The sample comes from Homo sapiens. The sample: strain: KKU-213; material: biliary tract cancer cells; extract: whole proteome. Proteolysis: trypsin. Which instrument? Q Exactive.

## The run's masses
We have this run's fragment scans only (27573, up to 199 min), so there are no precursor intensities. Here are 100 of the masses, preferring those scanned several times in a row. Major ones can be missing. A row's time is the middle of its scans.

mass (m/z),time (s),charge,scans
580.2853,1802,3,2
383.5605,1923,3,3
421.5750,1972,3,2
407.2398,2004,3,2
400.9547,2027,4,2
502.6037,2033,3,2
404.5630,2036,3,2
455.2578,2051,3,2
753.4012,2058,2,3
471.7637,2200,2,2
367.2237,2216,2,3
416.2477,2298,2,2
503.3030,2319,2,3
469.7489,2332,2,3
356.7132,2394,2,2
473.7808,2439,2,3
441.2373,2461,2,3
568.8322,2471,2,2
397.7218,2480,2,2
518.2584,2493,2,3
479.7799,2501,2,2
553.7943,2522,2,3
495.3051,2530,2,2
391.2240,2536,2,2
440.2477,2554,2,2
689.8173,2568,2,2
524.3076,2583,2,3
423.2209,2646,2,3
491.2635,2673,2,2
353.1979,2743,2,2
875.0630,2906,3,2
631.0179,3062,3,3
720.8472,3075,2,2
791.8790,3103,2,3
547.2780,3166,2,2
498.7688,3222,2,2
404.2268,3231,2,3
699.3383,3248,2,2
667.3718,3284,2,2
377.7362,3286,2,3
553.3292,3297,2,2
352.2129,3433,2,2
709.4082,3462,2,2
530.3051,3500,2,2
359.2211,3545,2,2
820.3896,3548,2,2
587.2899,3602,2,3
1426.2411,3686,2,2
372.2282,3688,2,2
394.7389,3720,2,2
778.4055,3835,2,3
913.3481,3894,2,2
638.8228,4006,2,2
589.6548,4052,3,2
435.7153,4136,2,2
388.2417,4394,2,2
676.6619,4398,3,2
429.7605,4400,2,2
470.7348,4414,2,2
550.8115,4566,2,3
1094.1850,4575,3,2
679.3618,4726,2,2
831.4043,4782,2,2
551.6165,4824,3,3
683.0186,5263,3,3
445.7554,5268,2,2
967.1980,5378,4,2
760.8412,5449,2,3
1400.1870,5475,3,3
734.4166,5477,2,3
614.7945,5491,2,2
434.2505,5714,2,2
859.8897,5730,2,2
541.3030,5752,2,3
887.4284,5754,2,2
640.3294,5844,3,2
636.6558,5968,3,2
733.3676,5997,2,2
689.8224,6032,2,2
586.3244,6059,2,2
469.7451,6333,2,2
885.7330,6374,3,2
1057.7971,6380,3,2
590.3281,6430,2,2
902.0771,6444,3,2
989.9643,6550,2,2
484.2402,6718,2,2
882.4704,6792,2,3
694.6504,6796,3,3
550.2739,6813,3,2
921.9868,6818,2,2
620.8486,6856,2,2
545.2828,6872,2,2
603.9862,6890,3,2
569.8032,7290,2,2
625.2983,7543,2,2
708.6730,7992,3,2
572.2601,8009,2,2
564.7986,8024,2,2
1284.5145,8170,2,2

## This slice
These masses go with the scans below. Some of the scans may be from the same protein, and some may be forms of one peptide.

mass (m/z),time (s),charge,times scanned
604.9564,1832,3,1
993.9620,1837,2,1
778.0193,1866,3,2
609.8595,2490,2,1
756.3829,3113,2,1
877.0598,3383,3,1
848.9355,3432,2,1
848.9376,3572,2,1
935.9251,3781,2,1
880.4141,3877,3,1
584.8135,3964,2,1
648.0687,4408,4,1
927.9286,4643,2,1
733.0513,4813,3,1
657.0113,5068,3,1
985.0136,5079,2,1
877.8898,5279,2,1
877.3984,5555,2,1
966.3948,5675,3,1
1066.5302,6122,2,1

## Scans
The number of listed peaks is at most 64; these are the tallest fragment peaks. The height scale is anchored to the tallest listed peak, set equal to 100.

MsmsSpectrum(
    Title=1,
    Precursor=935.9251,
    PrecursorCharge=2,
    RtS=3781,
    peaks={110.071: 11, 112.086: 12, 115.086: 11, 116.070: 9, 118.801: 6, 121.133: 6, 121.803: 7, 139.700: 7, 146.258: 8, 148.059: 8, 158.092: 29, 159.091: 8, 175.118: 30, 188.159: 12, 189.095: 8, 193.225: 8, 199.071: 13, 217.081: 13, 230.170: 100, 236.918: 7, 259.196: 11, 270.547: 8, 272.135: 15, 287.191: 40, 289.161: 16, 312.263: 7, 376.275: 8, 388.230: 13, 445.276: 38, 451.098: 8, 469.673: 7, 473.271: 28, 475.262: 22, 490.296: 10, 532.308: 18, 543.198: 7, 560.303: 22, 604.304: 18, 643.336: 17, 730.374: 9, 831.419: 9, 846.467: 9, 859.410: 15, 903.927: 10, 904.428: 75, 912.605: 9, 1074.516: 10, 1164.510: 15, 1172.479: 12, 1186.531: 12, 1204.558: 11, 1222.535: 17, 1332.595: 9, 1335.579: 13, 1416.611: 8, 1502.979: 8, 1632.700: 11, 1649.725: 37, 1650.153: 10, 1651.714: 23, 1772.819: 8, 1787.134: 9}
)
Peptide candidates:
1. [TMT6plex]-GWSM[Oxidation]SEQSEESVGGR, probability 0.99
What each peak is: 112.086: imm R-NH3; 158.092: y(1)-NH3; 159.091: imm W; 175.118: y(1); 230.170: intact tag; 259.196: a(1); 272.135: y(3)-NH3; 287.191: b(1); 289.161: y(3); 388.230: y(4); 445.276: a(2); 473.271: b(2); 475.262: y(5); 532.308: a(3); 560.303: b(3); 604.304: y(6); 643.336: b(4)-CH4SO; 730.374: b(5)-CH4SO; 859.410: b(6)-CH4SO; 903.927: prec-CH4SO^2; 1164.510: y(11); 1332.595: b(10)-CH4SO

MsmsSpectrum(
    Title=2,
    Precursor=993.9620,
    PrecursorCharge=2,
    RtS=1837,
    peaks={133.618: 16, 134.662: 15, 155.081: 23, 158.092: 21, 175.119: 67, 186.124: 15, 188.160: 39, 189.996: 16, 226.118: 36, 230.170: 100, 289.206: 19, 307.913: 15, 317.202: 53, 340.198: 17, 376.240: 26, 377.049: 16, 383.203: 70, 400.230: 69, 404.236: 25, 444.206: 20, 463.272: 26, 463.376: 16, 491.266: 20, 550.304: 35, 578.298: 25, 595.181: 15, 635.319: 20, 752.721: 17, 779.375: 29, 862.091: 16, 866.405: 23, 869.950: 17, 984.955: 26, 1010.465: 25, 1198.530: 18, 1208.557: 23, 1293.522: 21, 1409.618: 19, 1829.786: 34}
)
Peptide candidates:
1. [TMT6plex]-SSSSGSGSGSTSAGSSSPGAR, probability 0.99
What each peak is: 155.081: internal-PG; 158.092: y(1)-NH3; 175.119: y(1); 226.118: internal-PGA; 230.170: intact tag; 289.206: a(1); 317.202: b(1); 376.240: a(2); 383.203: y(4)-NH3; 400.230: y(4); 404.236: b(2); 463.272: a(3); 491.266: b(3); 550.304: a(4); 578.298: b(4); 635.319: b(5); 779.375: b(7); 866.405: b(8); 984.955: prec-H2O^2; 1010.465: b(10); 1198.530: b(12); 1208.557: y(14); 1409.618: y(17)

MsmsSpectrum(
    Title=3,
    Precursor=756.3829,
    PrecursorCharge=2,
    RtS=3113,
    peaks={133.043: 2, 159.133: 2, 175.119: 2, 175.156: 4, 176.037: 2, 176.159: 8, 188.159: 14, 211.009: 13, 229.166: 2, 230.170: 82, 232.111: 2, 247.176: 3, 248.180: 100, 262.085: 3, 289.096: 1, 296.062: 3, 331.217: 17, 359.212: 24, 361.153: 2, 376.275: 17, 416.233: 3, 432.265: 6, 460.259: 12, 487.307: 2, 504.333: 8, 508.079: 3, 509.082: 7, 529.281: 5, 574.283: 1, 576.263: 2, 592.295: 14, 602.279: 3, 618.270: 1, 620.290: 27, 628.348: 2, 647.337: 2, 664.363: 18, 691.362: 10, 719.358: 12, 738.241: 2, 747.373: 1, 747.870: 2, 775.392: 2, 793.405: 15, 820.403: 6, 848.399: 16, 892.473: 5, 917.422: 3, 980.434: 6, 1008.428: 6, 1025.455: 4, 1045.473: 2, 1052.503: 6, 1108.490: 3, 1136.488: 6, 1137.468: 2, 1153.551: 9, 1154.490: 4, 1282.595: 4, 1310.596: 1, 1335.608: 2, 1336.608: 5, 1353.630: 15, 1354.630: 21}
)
Peptide candidates:
1. [TMT6plex]-ETC[Carbamidomethyl]VEC[Carbamidomethyl]QK[TMT6plex], probability 0.99
What each peak is: 133.043: imm C(cam); 230.170: intact tag; 331.217: a(1); 359.212: b(1); 361.153: internal-TC[Carbamidomethyl]V; 376.275: y(1); 432.265: a(2); 460.259: b(2); 487.307: y(2)-NH3; 504.333: y(2); 592.295: a(3); 602.279: b(3)-H2O; 620.290: b(3); 647.337: y(3)-NH3; 664.363: y(3); 691.362: a(4); 719.358: b(4); 747.373: prec-H2O^2; 747.870: prec-NH3^2; 775.392: y(4)-H2O; 793.405: y(4); 820.403: a(5); 848.399: b(5); 892.473: y(5); 980.434: a(6); 1008.428: b(6); 1052.503: y(6); 1108.490: a(7); 1136.488: b(7); 1153.551: y(7)

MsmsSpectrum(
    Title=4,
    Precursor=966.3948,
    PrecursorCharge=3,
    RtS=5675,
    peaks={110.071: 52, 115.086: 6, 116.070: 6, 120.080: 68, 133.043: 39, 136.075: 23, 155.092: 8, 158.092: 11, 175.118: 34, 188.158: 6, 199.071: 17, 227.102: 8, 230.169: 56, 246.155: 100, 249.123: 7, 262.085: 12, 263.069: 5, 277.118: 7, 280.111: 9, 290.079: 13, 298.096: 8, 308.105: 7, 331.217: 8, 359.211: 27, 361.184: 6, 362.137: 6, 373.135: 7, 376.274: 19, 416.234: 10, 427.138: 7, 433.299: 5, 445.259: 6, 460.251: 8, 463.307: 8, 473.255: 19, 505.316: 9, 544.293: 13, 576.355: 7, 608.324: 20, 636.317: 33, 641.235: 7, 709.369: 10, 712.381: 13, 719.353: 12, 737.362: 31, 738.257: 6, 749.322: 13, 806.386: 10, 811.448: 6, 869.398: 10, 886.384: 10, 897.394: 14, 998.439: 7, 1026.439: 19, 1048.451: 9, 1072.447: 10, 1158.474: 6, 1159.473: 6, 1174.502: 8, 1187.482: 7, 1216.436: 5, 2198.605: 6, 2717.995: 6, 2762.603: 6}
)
Peptide candidates:
1. [TMT6plex]-EGGYTC[Carbamidomethyl]EC[Carbamidomethyl]FEDFTGEHC[Carbamidomethyl]EVDAR, probability 0.99
What each peak is: 110.071: imm H; 120.080: imm F; 133.043: imm C(cam); 136.075: imm Y; 158.092: y(1)-NH3; 175.118: y(1); 230.169: intact tag; 246.155: y(2); 249.123: internal-FT; 262.085: internal-TC[Carbamidomethyl]; 277.118: internal-FE; 280.111: internal-C[Carbamidomethyl]F-CO; 290.079: internal-C[Carbamidomethyl]E; 298.096: internal-HC[Carbamidomethyl]; 308.105: internal-C[Carbamidomethyl]F; 331.217: a(1); 359.211: b(1); 361.184: y(3); 416.234: b(2); 427.138: internal-EHC[Carbamidomethyl]; 445.259: a(3); 460.251: y(4); 473.255: b(3); 608.324: a(4); 636.317: b(4); 709.369: a(5); 719.353: b(5)-H2O; 737.362: b(5); 749.322: y(6); 869.398: a(6); 886.384: y(7); 897.394: b(6); 998.439: a(7); 1026.439: b(7); 1072.447: y(9)

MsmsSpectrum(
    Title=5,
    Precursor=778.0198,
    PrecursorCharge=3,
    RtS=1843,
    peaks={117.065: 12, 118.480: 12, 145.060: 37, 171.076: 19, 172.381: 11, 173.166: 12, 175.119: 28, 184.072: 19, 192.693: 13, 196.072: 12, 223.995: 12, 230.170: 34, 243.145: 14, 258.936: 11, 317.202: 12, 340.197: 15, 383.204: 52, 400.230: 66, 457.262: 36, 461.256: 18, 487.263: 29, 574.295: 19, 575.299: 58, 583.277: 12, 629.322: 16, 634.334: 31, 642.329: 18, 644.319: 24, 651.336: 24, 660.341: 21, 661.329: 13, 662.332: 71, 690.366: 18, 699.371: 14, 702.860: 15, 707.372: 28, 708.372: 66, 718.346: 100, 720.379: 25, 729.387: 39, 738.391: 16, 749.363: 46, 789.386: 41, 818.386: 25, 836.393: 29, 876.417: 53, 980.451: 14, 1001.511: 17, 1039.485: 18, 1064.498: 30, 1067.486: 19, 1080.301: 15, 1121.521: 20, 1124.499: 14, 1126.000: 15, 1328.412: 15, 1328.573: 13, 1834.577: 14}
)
Against scan 2, the neutral mass is about 345.13 Da heavier. Recurring here: that scan's b(1), y(1) and y(4). Shifted by that mass: scan 2's b(2) to 749.363 (b(6) here), b(3) to 836.393 (b(7) here), b(5) to 980.451 (b(9) here), b(7) to 1124.499 (b(11) here).
Peptide candidates:
1. [TMT6plex]-SSGNSSSSGSGSGSTSAGSSSPGAR, probability 0.99
What each peak is: 117.065: internal-SG-CO; 145.060: internal-SG; 175.119: y(1); 230.170: intact tag; 317.202: b(1); 383.204: y(4)-NH3; 400.230: y(4); 461.256: b(3); 487.263: y(5); 574.295: y(6); 575.299: b(4); 634.334: a(5); 644.319: b(5)-H2O; 661.329: y(7); 662.332: b(5); 718.346: y(8); 749.363: b(6); 789.386: y(9); 818.386: b(7)-H2O; 836.393: b(7); 876.417: y(10); 980.451: b(9); 1039.485: a(10); 1064.498: y(12); 1067.486: b(10); 1121.521: y(13); 1124.499: b(11)

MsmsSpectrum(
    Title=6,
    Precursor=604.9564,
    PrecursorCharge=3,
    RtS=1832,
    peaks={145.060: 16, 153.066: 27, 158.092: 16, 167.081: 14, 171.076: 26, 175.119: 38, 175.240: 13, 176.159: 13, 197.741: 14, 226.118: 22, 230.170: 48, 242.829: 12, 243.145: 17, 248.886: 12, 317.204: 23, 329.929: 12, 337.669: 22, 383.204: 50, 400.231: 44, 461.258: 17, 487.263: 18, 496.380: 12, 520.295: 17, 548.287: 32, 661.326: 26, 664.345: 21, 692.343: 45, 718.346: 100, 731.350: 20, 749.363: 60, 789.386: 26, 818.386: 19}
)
Compared with scan 2, this peptide measures about 174.06 Da lighter. Recurring here: scan 2's b(1), y(1) and y(4). Moved by the same mass: scan 2's b(5) to 461.258 (b(3) here), b(8) to 692.343 (b(6) here).
Peptide candidates:
1. [TMT6plex]-SSGSGSGSTSAGSSSPGAR, probability 0.99
What each peak is: 145.060: internal-SG; 158.092: y(1)-NH3; 175.119: y(1); 226.118: internal-PGA; 230.170: intact tag; 317.204: b(1); 383.204: y(4)-NH3; 400.231: y(4); 461.258: b(3); 487.263: y(5); 520.295: a(4); 548.287: b(4); 661.326: y(7); 664.345: a(6); 692.343: b(6); 718.346: y(8); 731.350: b(7)-H2O; 749.363: b(7); 789.386: y(9); 818.386: b(8)-H2O

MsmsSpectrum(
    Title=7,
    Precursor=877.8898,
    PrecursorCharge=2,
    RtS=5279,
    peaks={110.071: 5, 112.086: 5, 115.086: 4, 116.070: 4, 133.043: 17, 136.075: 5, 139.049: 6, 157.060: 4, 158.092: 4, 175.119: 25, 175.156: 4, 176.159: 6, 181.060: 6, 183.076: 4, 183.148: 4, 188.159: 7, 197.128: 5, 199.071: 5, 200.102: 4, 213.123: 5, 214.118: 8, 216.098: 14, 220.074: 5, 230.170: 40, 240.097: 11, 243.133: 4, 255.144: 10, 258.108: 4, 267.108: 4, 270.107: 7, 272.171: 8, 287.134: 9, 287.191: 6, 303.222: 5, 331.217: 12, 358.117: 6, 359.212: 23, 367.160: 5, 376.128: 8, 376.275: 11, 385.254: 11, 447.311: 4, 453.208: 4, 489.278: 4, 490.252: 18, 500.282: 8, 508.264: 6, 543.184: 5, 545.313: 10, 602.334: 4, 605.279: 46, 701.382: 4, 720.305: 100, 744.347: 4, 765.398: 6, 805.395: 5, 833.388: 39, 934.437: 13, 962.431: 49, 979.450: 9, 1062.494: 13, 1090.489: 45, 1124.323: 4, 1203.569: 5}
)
Peptide candidates:
1. [TMT6plex]-EMN[Deamidated]DIEQIC[Carbamidomethyl]SQAS, probability 0.99
What each peak is: 133.043: imm C(cam); 200.102: internal-QA; 216.098: internal-SQ; 230.170: intact tag; 240.097: internal-EQ-H2O; 243.133: internal-IE; 258.108: internal-EQ; 287.134: y(3)-H2O; 331.217: a(1); 358.117: internal-C[Carbamidomethyl]SQ-H2O; 359.212: b(1); 376.128: internal-C[Carbamidomethyl]SQ; 490.252: b(2); 605.279: b(3); 720.305: b(4); 805.395: a(5); 833.388: b(5); 934.437: a(6); 962.431: b(6); 1062.494: a(7); 1090.489: b(7); 1203.569: b(8)

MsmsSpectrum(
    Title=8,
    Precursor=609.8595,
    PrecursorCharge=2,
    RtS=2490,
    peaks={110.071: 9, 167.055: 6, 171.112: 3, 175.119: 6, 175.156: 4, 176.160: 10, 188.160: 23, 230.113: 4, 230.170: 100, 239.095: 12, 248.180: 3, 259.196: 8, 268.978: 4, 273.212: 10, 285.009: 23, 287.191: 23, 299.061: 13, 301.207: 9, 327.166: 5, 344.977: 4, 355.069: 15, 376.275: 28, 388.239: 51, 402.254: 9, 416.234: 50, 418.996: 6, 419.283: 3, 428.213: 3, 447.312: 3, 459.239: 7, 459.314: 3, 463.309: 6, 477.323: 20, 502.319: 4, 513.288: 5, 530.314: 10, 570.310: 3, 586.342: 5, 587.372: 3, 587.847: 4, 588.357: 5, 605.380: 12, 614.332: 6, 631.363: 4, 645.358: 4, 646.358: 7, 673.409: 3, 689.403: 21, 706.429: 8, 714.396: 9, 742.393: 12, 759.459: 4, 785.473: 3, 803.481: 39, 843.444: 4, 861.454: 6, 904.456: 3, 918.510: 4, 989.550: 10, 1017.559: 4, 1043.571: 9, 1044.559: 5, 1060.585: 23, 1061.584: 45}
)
Peptide candidates:
1. [TMT6plex]-GEPTQTK[TMT6plex], probability 0.99
What each peak is: 230.170: intact tag; 259.196: a(1); 287.191: b(1); 327.166: internal-PTQ; 376.275: y(1); 388.239: a(2); 416.234: b(2); 428.213: internal-PTQT; 459.314: y(2)-H2O; 477.323: y(2); 513.288: b(3); 586.342: a(4); 587.372: y(3)-H2O; 588.357: y(3)-NH3; 605.380: y(3); 614.332: b(4); 689.403: y(4)-NH3; 706.429: y(4); 714.396: a(5); 742.393: b(5); 785.473: y(5)-H2O; 803.481: y(5); 843.444: b(6)

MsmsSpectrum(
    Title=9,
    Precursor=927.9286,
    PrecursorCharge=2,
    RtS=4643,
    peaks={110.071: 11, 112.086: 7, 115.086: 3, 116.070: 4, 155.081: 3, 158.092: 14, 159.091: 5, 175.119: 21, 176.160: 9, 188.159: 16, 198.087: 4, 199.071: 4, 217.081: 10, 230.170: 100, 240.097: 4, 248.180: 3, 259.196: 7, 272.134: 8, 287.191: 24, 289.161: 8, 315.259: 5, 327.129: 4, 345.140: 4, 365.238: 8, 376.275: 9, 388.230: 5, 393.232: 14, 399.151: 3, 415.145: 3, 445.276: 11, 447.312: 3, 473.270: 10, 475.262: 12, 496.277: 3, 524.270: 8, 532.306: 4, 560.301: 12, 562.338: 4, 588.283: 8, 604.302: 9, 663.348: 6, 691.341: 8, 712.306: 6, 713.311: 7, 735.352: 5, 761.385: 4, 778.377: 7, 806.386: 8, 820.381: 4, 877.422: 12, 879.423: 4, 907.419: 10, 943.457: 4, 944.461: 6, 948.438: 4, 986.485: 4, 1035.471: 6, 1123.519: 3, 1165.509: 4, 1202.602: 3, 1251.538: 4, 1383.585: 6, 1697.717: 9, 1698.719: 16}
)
Relative to scan 1, this peptide measures about 15.99 Da lighter. The peaks in common include scan 1's b(1), b(2), b(3), y(1), y(3), y(4), y(5) and y(6).
Peptide candidates:
1. [TMT6plex]-GWSMSEQSEESVGGR, probability 0.99
What each peak is: 112.086: imm R-NH3; 158.092: y(1)-NH3; 159.091: imm W; 175.119: y(1); 230.170: intact tag; 259.196: a(1); 272.134: y(3)-NH3; 287.191: b(1); 289.161: y(3); 327.129: internal-SEQ-H2O; 345.140: internal-SEQ; 388.230: y(4); 445.276: a(2); 473.270: b(2); 475.262: y(5); 532.306: a(3); 560.301: b(3); 604.302: y(6); 663.348: a(4); 691.341: b(4); 778.377: b(5); 820.381: y(8); 879.423: a(6); 907.419: b(6); 948.438: y(9); 1035.471: b(7); 1251.538: b(9)

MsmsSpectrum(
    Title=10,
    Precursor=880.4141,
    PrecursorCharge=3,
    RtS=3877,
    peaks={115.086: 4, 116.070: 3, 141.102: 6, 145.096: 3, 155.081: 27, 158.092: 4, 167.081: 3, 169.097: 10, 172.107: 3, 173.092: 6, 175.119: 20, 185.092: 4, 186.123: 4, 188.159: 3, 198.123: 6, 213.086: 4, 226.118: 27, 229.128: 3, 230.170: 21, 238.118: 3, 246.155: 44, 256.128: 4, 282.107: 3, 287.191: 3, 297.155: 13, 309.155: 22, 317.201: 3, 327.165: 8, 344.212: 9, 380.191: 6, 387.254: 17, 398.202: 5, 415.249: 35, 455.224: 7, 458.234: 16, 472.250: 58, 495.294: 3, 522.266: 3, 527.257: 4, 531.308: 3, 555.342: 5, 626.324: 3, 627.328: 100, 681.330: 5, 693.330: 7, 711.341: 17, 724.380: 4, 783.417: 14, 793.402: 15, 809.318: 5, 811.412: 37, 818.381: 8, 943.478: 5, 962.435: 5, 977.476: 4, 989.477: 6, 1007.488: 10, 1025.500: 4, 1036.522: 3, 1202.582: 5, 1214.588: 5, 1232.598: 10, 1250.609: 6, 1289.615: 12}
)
Peptide candidates:
1. [TMT6plex]-GGAPDPSPGATATPGAPAQPSS[Phospho]PDAR, probability 0.95
What each peak is: 141.102: internal-AP-CO; 145.096: internal-AT-CO; 155.081: internal-PG; 158.092: y(1)-NH3; 167.081: internal-PS-H2O; 169.097: internal-AP; 173.092: internal-AT; 175.119: y(1); 185.092: internal-PS; 198.123: internal-QP-CO; 213.086: internal-PD; 226.118: internal-QP; 229.128: y(2)-NH3; 230.170: intact tag; 238.118: internal-TPG-H2O; 246.155: y(2); 256.128: internal-TPG; 287.191: b(1); 297.155: internal-PAQ; 327.165: internal-PGAT; 344.212: b(2); 387.254: a(3); 398.202: internal-PGATA; 415.249: b(3); 458.234: y(4); 522.266: internal-PGAPAQ; 527.257: y(5)-H3PO4; 627.328: b(5); 711.341: y(7)-H3PO4; 724.380: b(6); 783.417: a(7); 793.402: b(7)-H2O; 809.318: y(7); 811.412: b(7); 1007.488: y(10)-H3PO4; 1036.522: b(10); 1232.598: y(13)-H3PO4

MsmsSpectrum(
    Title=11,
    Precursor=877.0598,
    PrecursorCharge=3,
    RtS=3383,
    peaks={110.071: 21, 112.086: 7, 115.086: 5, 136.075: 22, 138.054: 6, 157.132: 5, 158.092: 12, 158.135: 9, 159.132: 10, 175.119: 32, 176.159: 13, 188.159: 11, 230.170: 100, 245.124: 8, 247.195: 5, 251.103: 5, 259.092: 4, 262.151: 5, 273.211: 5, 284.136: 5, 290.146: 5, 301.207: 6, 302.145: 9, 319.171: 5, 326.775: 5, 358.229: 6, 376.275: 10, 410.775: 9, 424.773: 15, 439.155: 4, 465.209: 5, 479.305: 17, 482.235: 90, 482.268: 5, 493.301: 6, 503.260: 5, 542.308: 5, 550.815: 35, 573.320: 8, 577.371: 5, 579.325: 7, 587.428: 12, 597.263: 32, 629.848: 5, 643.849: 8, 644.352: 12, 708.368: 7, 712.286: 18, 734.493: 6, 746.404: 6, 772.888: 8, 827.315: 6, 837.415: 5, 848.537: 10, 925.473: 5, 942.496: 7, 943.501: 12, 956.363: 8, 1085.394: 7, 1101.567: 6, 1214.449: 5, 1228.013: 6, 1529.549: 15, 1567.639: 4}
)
Peptide candidates:
1. [TMT6plex]-K[TMT6plex]FNHDGEEEEEDDDYGSR, probability 0.99
What each peak is: 110.071: imm H; 112.086: imm R-NH3; 136.075: imm Y; 158.092: y(1)-NH3; 175.119: y(1); 230.170: intact tag; 245.124: y(2)-NH3; 259.092: internal-EE; 262.151: y(2); 302.145: y(3)-NH3; 319.171: y(3); 424.773: b(3)^2; 439.155: internal-HDGE; 465.209: y(4)-NH3; 482.235: y(4); 493.301: b(4)^2; 550.815: b(5)^2; 579.325: b(6)^2; 587.428: b(1); 597.263: y(5); 643.849: b(7)^2; 644.352: b(7)^2 13C; 708.368: b(8)^2; 712.286: y(6); 734.493: b(2); 772.888: b(9)^2; 827.315: y(7); 837.415: b(10)^2; 848.537: b(3); 956.363: y(8); 1085.394: y(9); 1214.449: y(10); 1529.549: y(13)

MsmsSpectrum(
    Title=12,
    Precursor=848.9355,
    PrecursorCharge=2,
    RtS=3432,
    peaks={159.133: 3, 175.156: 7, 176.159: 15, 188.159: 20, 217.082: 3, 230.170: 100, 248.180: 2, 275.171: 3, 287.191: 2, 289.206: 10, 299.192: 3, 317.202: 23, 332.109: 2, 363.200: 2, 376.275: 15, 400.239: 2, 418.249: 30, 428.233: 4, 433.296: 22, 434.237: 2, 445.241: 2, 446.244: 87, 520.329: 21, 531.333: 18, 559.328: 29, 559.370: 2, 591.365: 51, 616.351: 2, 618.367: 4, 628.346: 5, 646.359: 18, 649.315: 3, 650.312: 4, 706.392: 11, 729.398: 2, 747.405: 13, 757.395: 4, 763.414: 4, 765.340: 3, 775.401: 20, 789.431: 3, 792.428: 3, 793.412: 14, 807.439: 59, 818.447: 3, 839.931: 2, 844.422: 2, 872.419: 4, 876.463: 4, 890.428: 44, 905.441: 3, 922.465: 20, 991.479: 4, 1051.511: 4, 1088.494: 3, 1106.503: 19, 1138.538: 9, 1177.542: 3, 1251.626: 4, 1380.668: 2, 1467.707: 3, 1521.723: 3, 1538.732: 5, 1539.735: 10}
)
Peptide candidates:
1. [TMT6plex]-SEISEN[Deamidated]TDASGK[TMT6plex], probability 0.99
What each peak is: 217.082: internal-SE; 230.170: intact tag; 289.206: a(1); 317.202: b(1); 332.109: internal-SEN[Deamidated]; 376.275: y(1); 418.249: a(2); 428.233: b(2)-H2O; 433.296: y(2); 446.244: b(2); 520.329: y(3); 531.333: a(3); 559.328: b(3); 591.365: y(4); 618.367: a(4); 628.346: b(4)-H2O; 646.359: b(4); 706.392: y(5); 747.405: a(5); 757.395: b(5)-H2O; 775.401: b(5); 789.431: y(6)-H2O; 807.439: y(6); 839.931: prec-H2O^2; 872.419: b(6)-H2O; 890.428: b(6); 905.441: y(7)-NH3; 922.465: y(7); 991.479: b(7); 1051.511: y(8); 1088.494: b(8)-H2O; 1106.503: b(8); 1138.538: y(9); 1177.542: b(9); 1251.626: y(10); 1380.668: y(11)

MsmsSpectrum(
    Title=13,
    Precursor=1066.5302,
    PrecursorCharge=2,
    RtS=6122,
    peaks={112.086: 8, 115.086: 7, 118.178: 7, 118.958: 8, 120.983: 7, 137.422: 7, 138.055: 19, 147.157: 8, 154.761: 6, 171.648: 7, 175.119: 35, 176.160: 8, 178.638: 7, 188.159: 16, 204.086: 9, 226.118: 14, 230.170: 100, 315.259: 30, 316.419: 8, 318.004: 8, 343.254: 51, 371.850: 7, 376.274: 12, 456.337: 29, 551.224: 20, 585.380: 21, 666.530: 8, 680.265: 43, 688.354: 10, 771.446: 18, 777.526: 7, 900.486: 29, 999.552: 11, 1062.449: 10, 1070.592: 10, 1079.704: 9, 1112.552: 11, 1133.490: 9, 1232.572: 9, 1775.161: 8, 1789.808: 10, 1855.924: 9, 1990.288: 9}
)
Peptide candidates:
1. [TMT6plex]-LLEGEEVAGPLDESC[Carbamidomethyl]ER, probability 0.90
What each peak is: 112.086: imm R-NH3; 175.119: y(1); 226.118: internal-AGP; 230.170: intact tag; 315.259: a(1); 343.254: b(1); 456.337: b(2); 551.224: y(4); 585.380: b(3); 680.265: y(5); 771.446: b(5); 900.486: b(6); 999.552: b(7); 1062.449: y(9); 1070.592: b(8); 1133.490: y(10)

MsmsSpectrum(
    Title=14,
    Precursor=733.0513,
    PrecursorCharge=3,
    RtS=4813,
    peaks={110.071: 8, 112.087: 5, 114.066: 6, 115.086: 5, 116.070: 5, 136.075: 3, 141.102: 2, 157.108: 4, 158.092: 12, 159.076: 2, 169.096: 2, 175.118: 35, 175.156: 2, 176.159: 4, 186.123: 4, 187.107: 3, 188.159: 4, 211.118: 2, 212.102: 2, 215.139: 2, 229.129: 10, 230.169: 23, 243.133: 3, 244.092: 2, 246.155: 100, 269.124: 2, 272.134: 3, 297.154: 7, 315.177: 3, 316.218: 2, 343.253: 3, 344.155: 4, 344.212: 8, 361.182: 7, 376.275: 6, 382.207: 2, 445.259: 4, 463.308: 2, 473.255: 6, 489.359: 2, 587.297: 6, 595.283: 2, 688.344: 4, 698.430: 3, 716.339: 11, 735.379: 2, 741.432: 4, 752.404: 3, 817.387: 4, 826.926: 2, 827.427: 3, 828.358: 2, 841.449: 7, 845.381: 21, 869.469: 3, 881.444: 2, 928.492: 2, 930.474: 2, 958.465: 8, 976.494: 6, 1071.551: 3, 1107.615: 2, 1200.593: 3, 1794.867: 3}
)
Peptide candidates:
1. [TMT6plex]-NENEEILERPAQLAN[Deamidated]AR, probability 0.99
What each peak is: 112.087: imm R-NH3; 141.102: internal-PA-CO; 157.108: y(1)-H2O; 158.092: y(1)-NH3; 169.096: internal-PA; 175.118: y(1); 215.139: internal-EI-CO; 229.129: y(2)-NH3; 230.169: intact tag; 243.133: internal-EI; 244.092: internal-EN; 246.155: y(2); 297.154: internal-PAQ; 316.218: a(1); 344.155: y(3)-NH3; 344.212: b(1); 361.182: y(3); 445.259: a(2); 473.255: b(2); 587.297: b(3); 688.344: a(4); 716.339: b(4); 817.387: a(5); 826.926: b(12)^2; 827.427: b(12)^2 13C; 828.358: b(5)-NH3; 841.449: y(8); 845.381: b(5); 930.474: a(6); 958.465: b(6); 976.494: b(15)^2; 1071.551: b(7); 1200.593: b(8)

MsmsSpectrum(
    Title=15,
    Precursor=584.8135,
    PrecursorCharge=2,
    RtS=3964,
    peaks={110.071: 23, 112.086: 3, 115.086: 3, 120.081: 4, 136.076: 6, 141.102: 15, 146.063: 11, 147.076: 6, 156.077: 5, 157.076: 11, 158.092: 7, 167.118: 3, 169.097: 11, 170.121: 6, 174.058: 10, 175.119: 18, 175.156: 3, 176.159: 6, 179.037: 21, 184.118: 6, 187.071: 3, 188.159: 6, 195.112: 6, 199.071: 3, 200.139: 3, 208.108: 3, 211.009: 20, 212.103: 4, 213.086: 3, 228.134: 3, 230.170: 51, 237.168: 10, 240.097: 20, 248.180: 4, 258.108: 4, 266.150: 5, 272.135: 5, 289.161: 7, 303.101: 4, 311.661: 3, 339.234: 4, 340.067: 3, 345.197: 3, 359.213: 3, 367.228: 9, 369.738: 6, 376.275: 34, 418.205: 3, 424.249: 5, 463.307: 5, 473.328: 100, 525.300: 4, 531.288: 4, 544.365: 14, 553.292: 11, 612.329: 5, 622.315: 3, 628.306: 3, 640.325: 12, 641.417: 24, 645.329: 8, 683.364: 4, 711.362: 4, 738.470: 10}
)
Peptide candidates:
1. [Acetyl]-MEQPPAPK[TMT6plex], probability 0.90
What each peak is: 146.063: a(1); 174.058: b(1); 230.170: intact tag; 266.150: internal-PPA; 303.101: b(2); 369.738: y(5)^2; 376.275: y(1); 473.328: y(2); 544.365: y(3); 641.417: y(4); 738.470: y(5)

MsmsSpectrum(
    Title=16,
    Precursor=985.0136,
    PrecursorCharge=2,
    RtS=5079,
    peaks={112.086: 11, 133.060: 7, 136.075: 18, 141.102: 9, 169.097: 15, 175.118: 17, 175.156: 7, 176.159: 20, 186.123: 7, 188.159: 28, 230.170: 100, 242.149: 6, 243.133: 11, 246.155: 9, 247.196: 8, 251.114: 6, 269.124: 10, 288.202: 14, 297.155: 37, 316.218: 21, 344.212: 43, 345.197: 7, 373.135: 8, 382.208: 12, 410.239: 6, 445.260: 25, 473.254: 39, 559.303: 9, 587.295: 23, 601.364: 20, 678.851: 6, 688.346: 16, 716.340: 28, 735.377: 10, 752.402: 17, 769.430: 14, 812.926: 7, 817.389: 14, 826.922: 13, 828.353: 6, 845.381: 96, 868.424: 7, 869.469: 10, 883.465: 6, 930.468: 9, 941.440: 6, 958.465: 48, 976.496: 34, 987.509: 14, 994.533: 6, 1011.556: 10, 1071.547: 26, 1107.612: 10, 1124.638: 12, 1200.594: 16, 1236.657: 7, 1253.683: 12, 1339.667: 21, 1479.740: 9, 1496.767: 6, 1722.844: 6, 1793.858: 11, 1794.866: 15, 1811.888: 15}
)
Relative to scan 14, the neutral mass is about 228.12 Da lighter. Shared peaks include that scan's b(2), b(3), b(4), b(5), b(6), b(7), b(8) and b(12)^2. Moved by the same mass: scan 14's y(3) to 133.060 (y(1) here).
Peptide candidates:
1. [TMT6plex]-NENEEILERPAQLAN, probability 0.99
What each peak is: 112.086: imm R-NH3; 133.060: y(1); 141.102: internal-PA-CO; 169.097: internal-PA; 230.170: intact tag; 242.149: internal-QL; 243.133: internal-EI; 297.155: internal-PAQ; 316.218: a(1); 344.212: b(1); 373.135: internal-ENE; 410.239: internal-PAQL; 445.260: a(2); 473.254: b(2); 559.303: a(3); 587.295: b(3); 678.851: b(9)^2; 688.346: a(4); 716.340: b(4); 752.402: y(7)-NH3; 769.430: y(7); 817.389: a(5); 826.922: b(12)^2; 828.353: b(5)-NH3; 845.381: b(5); 883.465: b(13)^2; 930.468: a(6); 941.440: b(6)-NH3; 958.465: b(6); 976.496: prec-NH3^2; 994.533: y(9)-NH3; 1011.556: y(9); 1071.547: b(7); 1107.612: y(10)-NH3; 1124.638: y(10); 1200.594: b(8); 1236.657: y(11)-NH3; 1253.683: y(11); 1339.667: b(9)-NH3; 1479.740: y(13)-NH3; 1496.767: y(13)

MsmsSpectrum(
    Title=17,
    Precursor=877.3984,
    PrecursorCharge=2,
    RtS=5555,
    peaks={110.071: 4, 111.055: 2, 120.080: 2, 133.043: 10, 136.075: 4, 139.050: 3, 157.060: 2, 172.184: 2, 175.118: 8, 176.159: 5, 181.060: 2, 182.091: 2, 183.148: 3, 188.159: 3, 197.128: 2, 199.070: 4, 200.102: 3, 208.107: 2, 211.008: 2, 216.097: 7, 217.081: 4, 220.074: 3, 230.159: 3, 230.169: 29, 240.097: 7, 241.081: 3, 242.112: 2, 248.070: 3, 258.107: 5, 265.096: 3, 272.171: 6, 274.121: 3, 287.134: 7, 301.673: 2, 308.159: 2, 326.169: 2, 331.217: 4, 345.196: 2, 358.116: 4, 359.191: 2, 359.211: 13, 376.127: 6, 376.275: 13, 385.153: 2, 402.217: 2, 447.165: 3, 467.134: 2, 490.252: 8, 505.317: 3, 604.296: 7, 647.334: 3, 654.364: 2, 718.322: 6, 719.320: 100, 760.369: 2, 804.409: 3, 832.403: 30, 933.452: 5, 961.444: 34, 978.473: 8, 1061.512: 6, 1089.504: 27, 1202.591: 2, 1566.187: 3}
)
Against scan 7, this peptide measures about 0.98 Da lighter. Recurring here: scan 7's b(1) and b(2). Moved by the same mass: scan 7's b(3) to 604.296, b(4) to 719.320, b(5) to 832.403, b(6) to 961.444, b(7) to 1089.504.
Peptide candidates:
1. [TMT6plex]-EMNDIEQIC[Carbamidomethyl]SQAS, probability 0.98
What each peak is: 133.043: imm C(cam); 200.102: internal-QA; 216.097: internal-SQ; 220.074: internal-C[Carbamidomethyl]S-CO; 230.169: intact tag; 240.097: internal-EQ-H2O; 248.070: internal-C[Carbamidomethyl]S; 258.107: internal-EQ; 274.121: internal-IC[Carbamidomethyl]; 287.134: y(3)-H2O; 331.217: a(1); 358.116: internal-C[Carbamidomethyl]SQ-H2O; 359.211: b(1); 376.127: internal-C[Carbamidomethyl]SQ; 447.165: internal-C[Carbamidomethyl]SQA; 490.252: b(2); 604.296: b(3); 719.320: b(4); 804.409: a(5); 832.403: b(5); 933.452: a(6); 961.444: b(6); 1061.512: a(7); 1089.504: b(7); 1202.591: b(8)

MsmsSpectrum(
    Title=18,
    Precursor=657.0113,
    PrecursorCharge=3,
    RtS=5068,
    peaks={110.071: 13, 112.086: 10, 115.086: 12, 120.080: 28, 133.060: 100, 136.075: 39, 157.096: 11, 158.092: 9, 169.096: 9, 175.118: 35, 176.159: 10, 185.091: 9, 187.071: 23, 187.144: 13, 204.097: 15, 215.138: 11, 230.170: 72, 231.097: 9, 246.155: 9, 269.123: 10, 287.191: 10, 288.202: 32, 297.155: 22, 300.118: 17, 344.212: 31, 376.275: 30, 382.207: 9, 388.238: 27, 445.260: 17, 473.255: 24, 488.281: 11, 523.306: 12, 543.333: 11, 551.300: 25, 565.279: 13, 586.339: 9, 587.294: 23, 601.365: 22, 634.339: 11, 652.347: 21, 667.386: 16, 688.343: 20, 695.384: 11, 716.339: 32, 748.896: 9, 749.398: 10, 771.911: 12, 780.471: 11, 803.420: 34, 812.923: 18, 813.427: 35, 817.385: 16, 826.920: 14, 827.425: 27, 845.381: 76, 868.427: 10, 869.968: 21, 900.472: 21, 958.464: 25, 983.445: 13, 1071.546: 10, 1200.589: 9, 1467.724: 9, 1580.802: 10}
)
Same neutral mass as scan 16, in a different charge state and at about the same time. The peaks in common include scan 16's b(3), b(4), b(5), b(6), b(7), b(8), b(12)^2 and y(1).
Peptide candidates:
1. [TMT6plex]-NENEEILERPAQLAN, probability 0.99
What each peak is: 112.086: imm R-NH3; 133.060: y(1); 187.071: y(2)-NH3; 204.097: y(2); 230.170: intact tag; 297.155: internal-PAQ; 344.212: b(1); 445.260: a(2); 473.255: b(2); 587.294: b(3); 688.343: a(4); 716.339: b(4); 817.385: a(5); 826.920: b(12)^2; 827.425: b(12)^2 13C; 845.381: b(5); 958.464: b(6); 1071.546: b(7); 1200.589: b(8)

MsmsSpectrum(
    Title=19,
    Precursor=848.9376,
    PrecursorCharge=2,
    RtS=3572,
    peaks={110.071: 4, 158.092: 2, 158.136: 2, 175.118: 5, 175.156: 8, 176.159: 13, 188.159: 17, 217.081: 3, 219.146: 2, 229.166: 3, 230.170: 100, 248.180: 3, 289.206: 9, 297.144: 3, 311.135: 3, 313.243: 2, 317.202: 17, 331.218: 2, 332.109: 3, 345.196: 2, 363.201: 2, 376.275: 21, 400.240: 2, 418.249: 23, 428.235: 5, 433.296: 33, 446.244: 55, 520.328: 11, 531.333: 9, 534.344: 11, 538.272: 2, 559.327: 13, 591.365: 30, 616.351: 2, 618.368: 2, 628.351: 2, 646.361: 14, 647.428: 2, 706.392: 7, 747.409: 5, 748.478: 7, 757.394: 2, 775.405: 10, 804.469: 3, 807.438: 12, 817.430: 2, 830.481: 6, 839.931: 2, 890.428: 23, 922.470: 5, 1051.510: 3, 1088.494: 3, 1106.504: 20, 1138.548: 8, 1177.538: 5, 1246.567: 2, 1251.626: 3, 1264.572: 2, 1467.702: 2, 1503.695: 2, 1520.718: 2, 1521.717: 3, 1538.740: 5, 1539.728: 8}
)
Same precursor as scan 12, but 2 min later. The peaks in common include scan 12's y(3), y(4), y(5), y(6), y(7), y(8), y(9) and y(10).
Peptide candidates:
1. [TMT6plex]-SEISEN[Deamidated]TDASGK[TMT6plex], probability 0.99
What each peak is: 217.081: internal-SE; 230.170: intact tag; 289.206: a(1); 317.202: b(1); 332.109: internal-SEN[Deamidated]; 376.275: y(1); 418.249: a(2); 428.235: b(2)-H2O; 433.296: y(2); 446.244: b(2); 520.328: y(3); 531.333: a(3); 559.327: b(3); 591.365: y(4); 618.368: a(4); 628.351: b(4)-H2O; 646.361: b(4); 706.392: y(5); 747.409: a(5); 757.394: b(5)-H2O; 775.405: b(5); 807.438: y(6); 839.931: prec-H2O^2; 890.428: b(6); 922.470: y(7); 1051.510: y(8); 1088.494: b(8)-H2O; 1106.504: b(8); 1138.548: y(9); 1177.538: b(9); 1246.567: b(10)-H2O; 1251.626: y(10); 1264.572: b(10)

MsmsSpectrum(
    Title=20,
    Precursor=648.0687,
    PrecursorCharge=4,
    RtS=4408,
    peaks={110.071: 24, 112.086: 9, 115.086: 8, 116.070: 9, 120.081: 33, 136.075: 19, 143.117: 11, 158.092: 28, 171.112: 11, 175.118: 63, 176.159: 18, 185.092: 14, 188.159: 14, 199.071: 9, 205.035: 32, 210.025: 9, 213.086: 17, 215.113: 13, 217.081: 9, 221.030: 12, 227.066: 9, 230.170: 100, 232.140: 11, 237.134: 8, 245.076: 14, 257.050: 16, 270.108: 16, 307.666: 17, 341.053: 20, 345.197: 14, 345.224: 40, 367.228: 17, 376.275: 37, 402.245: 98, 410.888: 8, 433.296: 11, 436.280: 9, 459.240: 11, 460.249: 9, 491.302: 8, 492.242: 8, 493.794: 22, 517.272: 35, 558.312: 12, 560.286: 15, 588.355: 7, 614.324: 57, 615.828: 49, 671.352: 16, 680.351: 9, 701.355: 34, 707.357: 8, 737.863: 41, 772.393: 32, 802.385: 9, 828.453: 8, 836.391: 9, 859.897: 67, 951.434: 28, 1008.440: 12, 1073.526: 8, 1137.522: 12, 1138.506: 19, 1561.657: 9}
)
Peptide candidates:
1. [TMT6plex]-HFK[TMT6plex]DEDEDEDVASPDGLGR, probability 0.99
What each peak is: 110.071: imm H; 112.086: imm R-NH3; 120.081: imm F; 143.117: internal-VA-CO; 158.092: y(1)-NH3; 171.112: internal-VA; 175.118: y(1); 185.092: internal-SP; 213.086: internal-PD; 215.113: y(2)-NH3; 217.081: internal-DE-CO; 227.066: internal-DE-H2O; 230.170: intact tag; 232.140: y(2); 245.076: internal-DE; 270.108: internal-PDG; 307.666: y(6)^2; 345.224: y(3); 367.228: b(1); 402.245: y(4); 410.888: b(6)^3; 436.280: b(3)^2; 492.242: b(8)^3; 493.794: b(4)^2; 517.272: y(5); 558.312: b(5)^2; 614.324: y(6); 615.828: b(6)^2; 680.351: b(7)^2; 701.355: y(7); 737.863: b(8)^2; 772.393: y(8); 802.385: b(9)^2; 859.897: b(10)^2
Another precursor seems to contribute: [TMT6plex]-DGSAFEDGLR/2 at m/z 648.32, with 460.249: y(4); 560.286: b(4); 707.357: b(5); 836.391: b(6); 1008.440: b(8)

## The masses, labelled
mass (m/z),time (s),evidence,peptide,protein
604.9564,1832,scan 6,[TMT6plex]-SSGSGSGSTSAGSSSPGAR,ASPH
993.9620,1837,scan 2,[TMT6plex]-SSSSGSGSGSTSAGSSSPGAR,ASPH
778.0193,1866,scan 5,[TMT6plex]-SSGNSSSSGSGSGSTSAGSSSPGAR,ASPH
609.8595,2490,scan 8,[TMT6plex]-GEPTQTK[TMT6plex],LIMA1
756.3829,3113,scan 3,[TMT6plex]-ETC[Carbamidomethyl]VEC[Carbamidomethyl]QK[TMT6plex],LIMA1
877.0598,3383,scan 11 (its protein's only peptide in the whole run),[TMT6plex]-K[TMT6plex]FNHDGEEEEEDDDYGSR,ZC3H14 (rests on one peptide)
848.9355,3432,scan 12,[TMT6plex]-SEISEN[Deamidated]TDASGK[TMT6plex],LIMA1
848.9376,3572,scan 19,[TMT6plex]-SEISEN[Deamidated]TDASGK[TMT6plex],LIMA1
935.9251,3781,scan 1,[TMT6plex]-GWSM[Oxidation]SEQSEESVGGR,LIMA1
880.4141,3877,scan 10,[TMT6plex]-GGAPDPSPGATATPGAPAQPSS[Phospho]PDAR,ZBTB7A
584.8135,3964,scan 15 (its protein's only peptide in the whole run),[Acetyl]-MEQPPAPK[TMT6plex],STK3 (rests on one peptide)
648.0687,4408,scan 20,[TMT6plex]-HFK[TMT6plex]DEDEDEDVASPDGLGR,ZBTB7A
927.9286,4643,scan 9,[TMT6plex]-GWSMSEQSEESVGGR,LIMA1
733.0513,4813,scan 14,[TMT6plex]-NENEEILERPAQLAN[Deamidated]AR,LIMA1
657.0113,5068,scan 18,[TMT6plex]-NENEEILERPAQLAN,LIMA1
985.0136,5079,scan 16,[TMT6plex]-NENEEILERPAQLAN,LIMA1
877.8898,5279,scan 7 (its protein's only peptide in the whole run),[TMT6plex]-EMN[Deamidated]DIEQIC[Carbamidomethyl]SQAS,XPNPEP3 (rests on one peptide)
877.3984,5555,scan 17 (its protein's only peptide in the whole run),[TMT6plex]-EMNDIEQIC[Carbamidomethyl]SQAS,XPNPEP3 (rests on one peptide)
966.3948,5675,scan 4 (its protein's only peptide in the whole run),[TMT6plex]-EGGYTC[Carbamidomethyl]EC[Carbamidomethyl]FEDFTGEHC[Carbamidomethyl]EVDAR,CELSR1 (rests on one peptide)
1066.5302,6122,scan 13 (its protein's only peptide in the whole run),[TMT6plex]-LLEGEEVAGPLDESC[Carbamidomethyl]ER,SH2D3A (rests on one peptide)

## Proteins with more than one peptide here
- Scans 1, 3, 8, 9, 12, 14, 16, 18 and 19: 6 peptides of LIM domain and actin-binding protein 1 (LIMA1, Q9UHB6). These scans cover residues 175-186, 204-210, 388-395, 469-485 and 615-629 of its 759 residues.
- Scans 2, 5 and 6: 3 peptides of Aspartyl/asparaginyl beta-hydroxylase (ASPH, Q12797). These scans cover residues 9-33 of its 758 residues.
- Scans 10 and 20: 2 peptides of Zinc finger and BTB domain-containing protein 7A (ZBTB7A, O95365). These scans cover residues 505-530 and 537-555 of its 584 residues.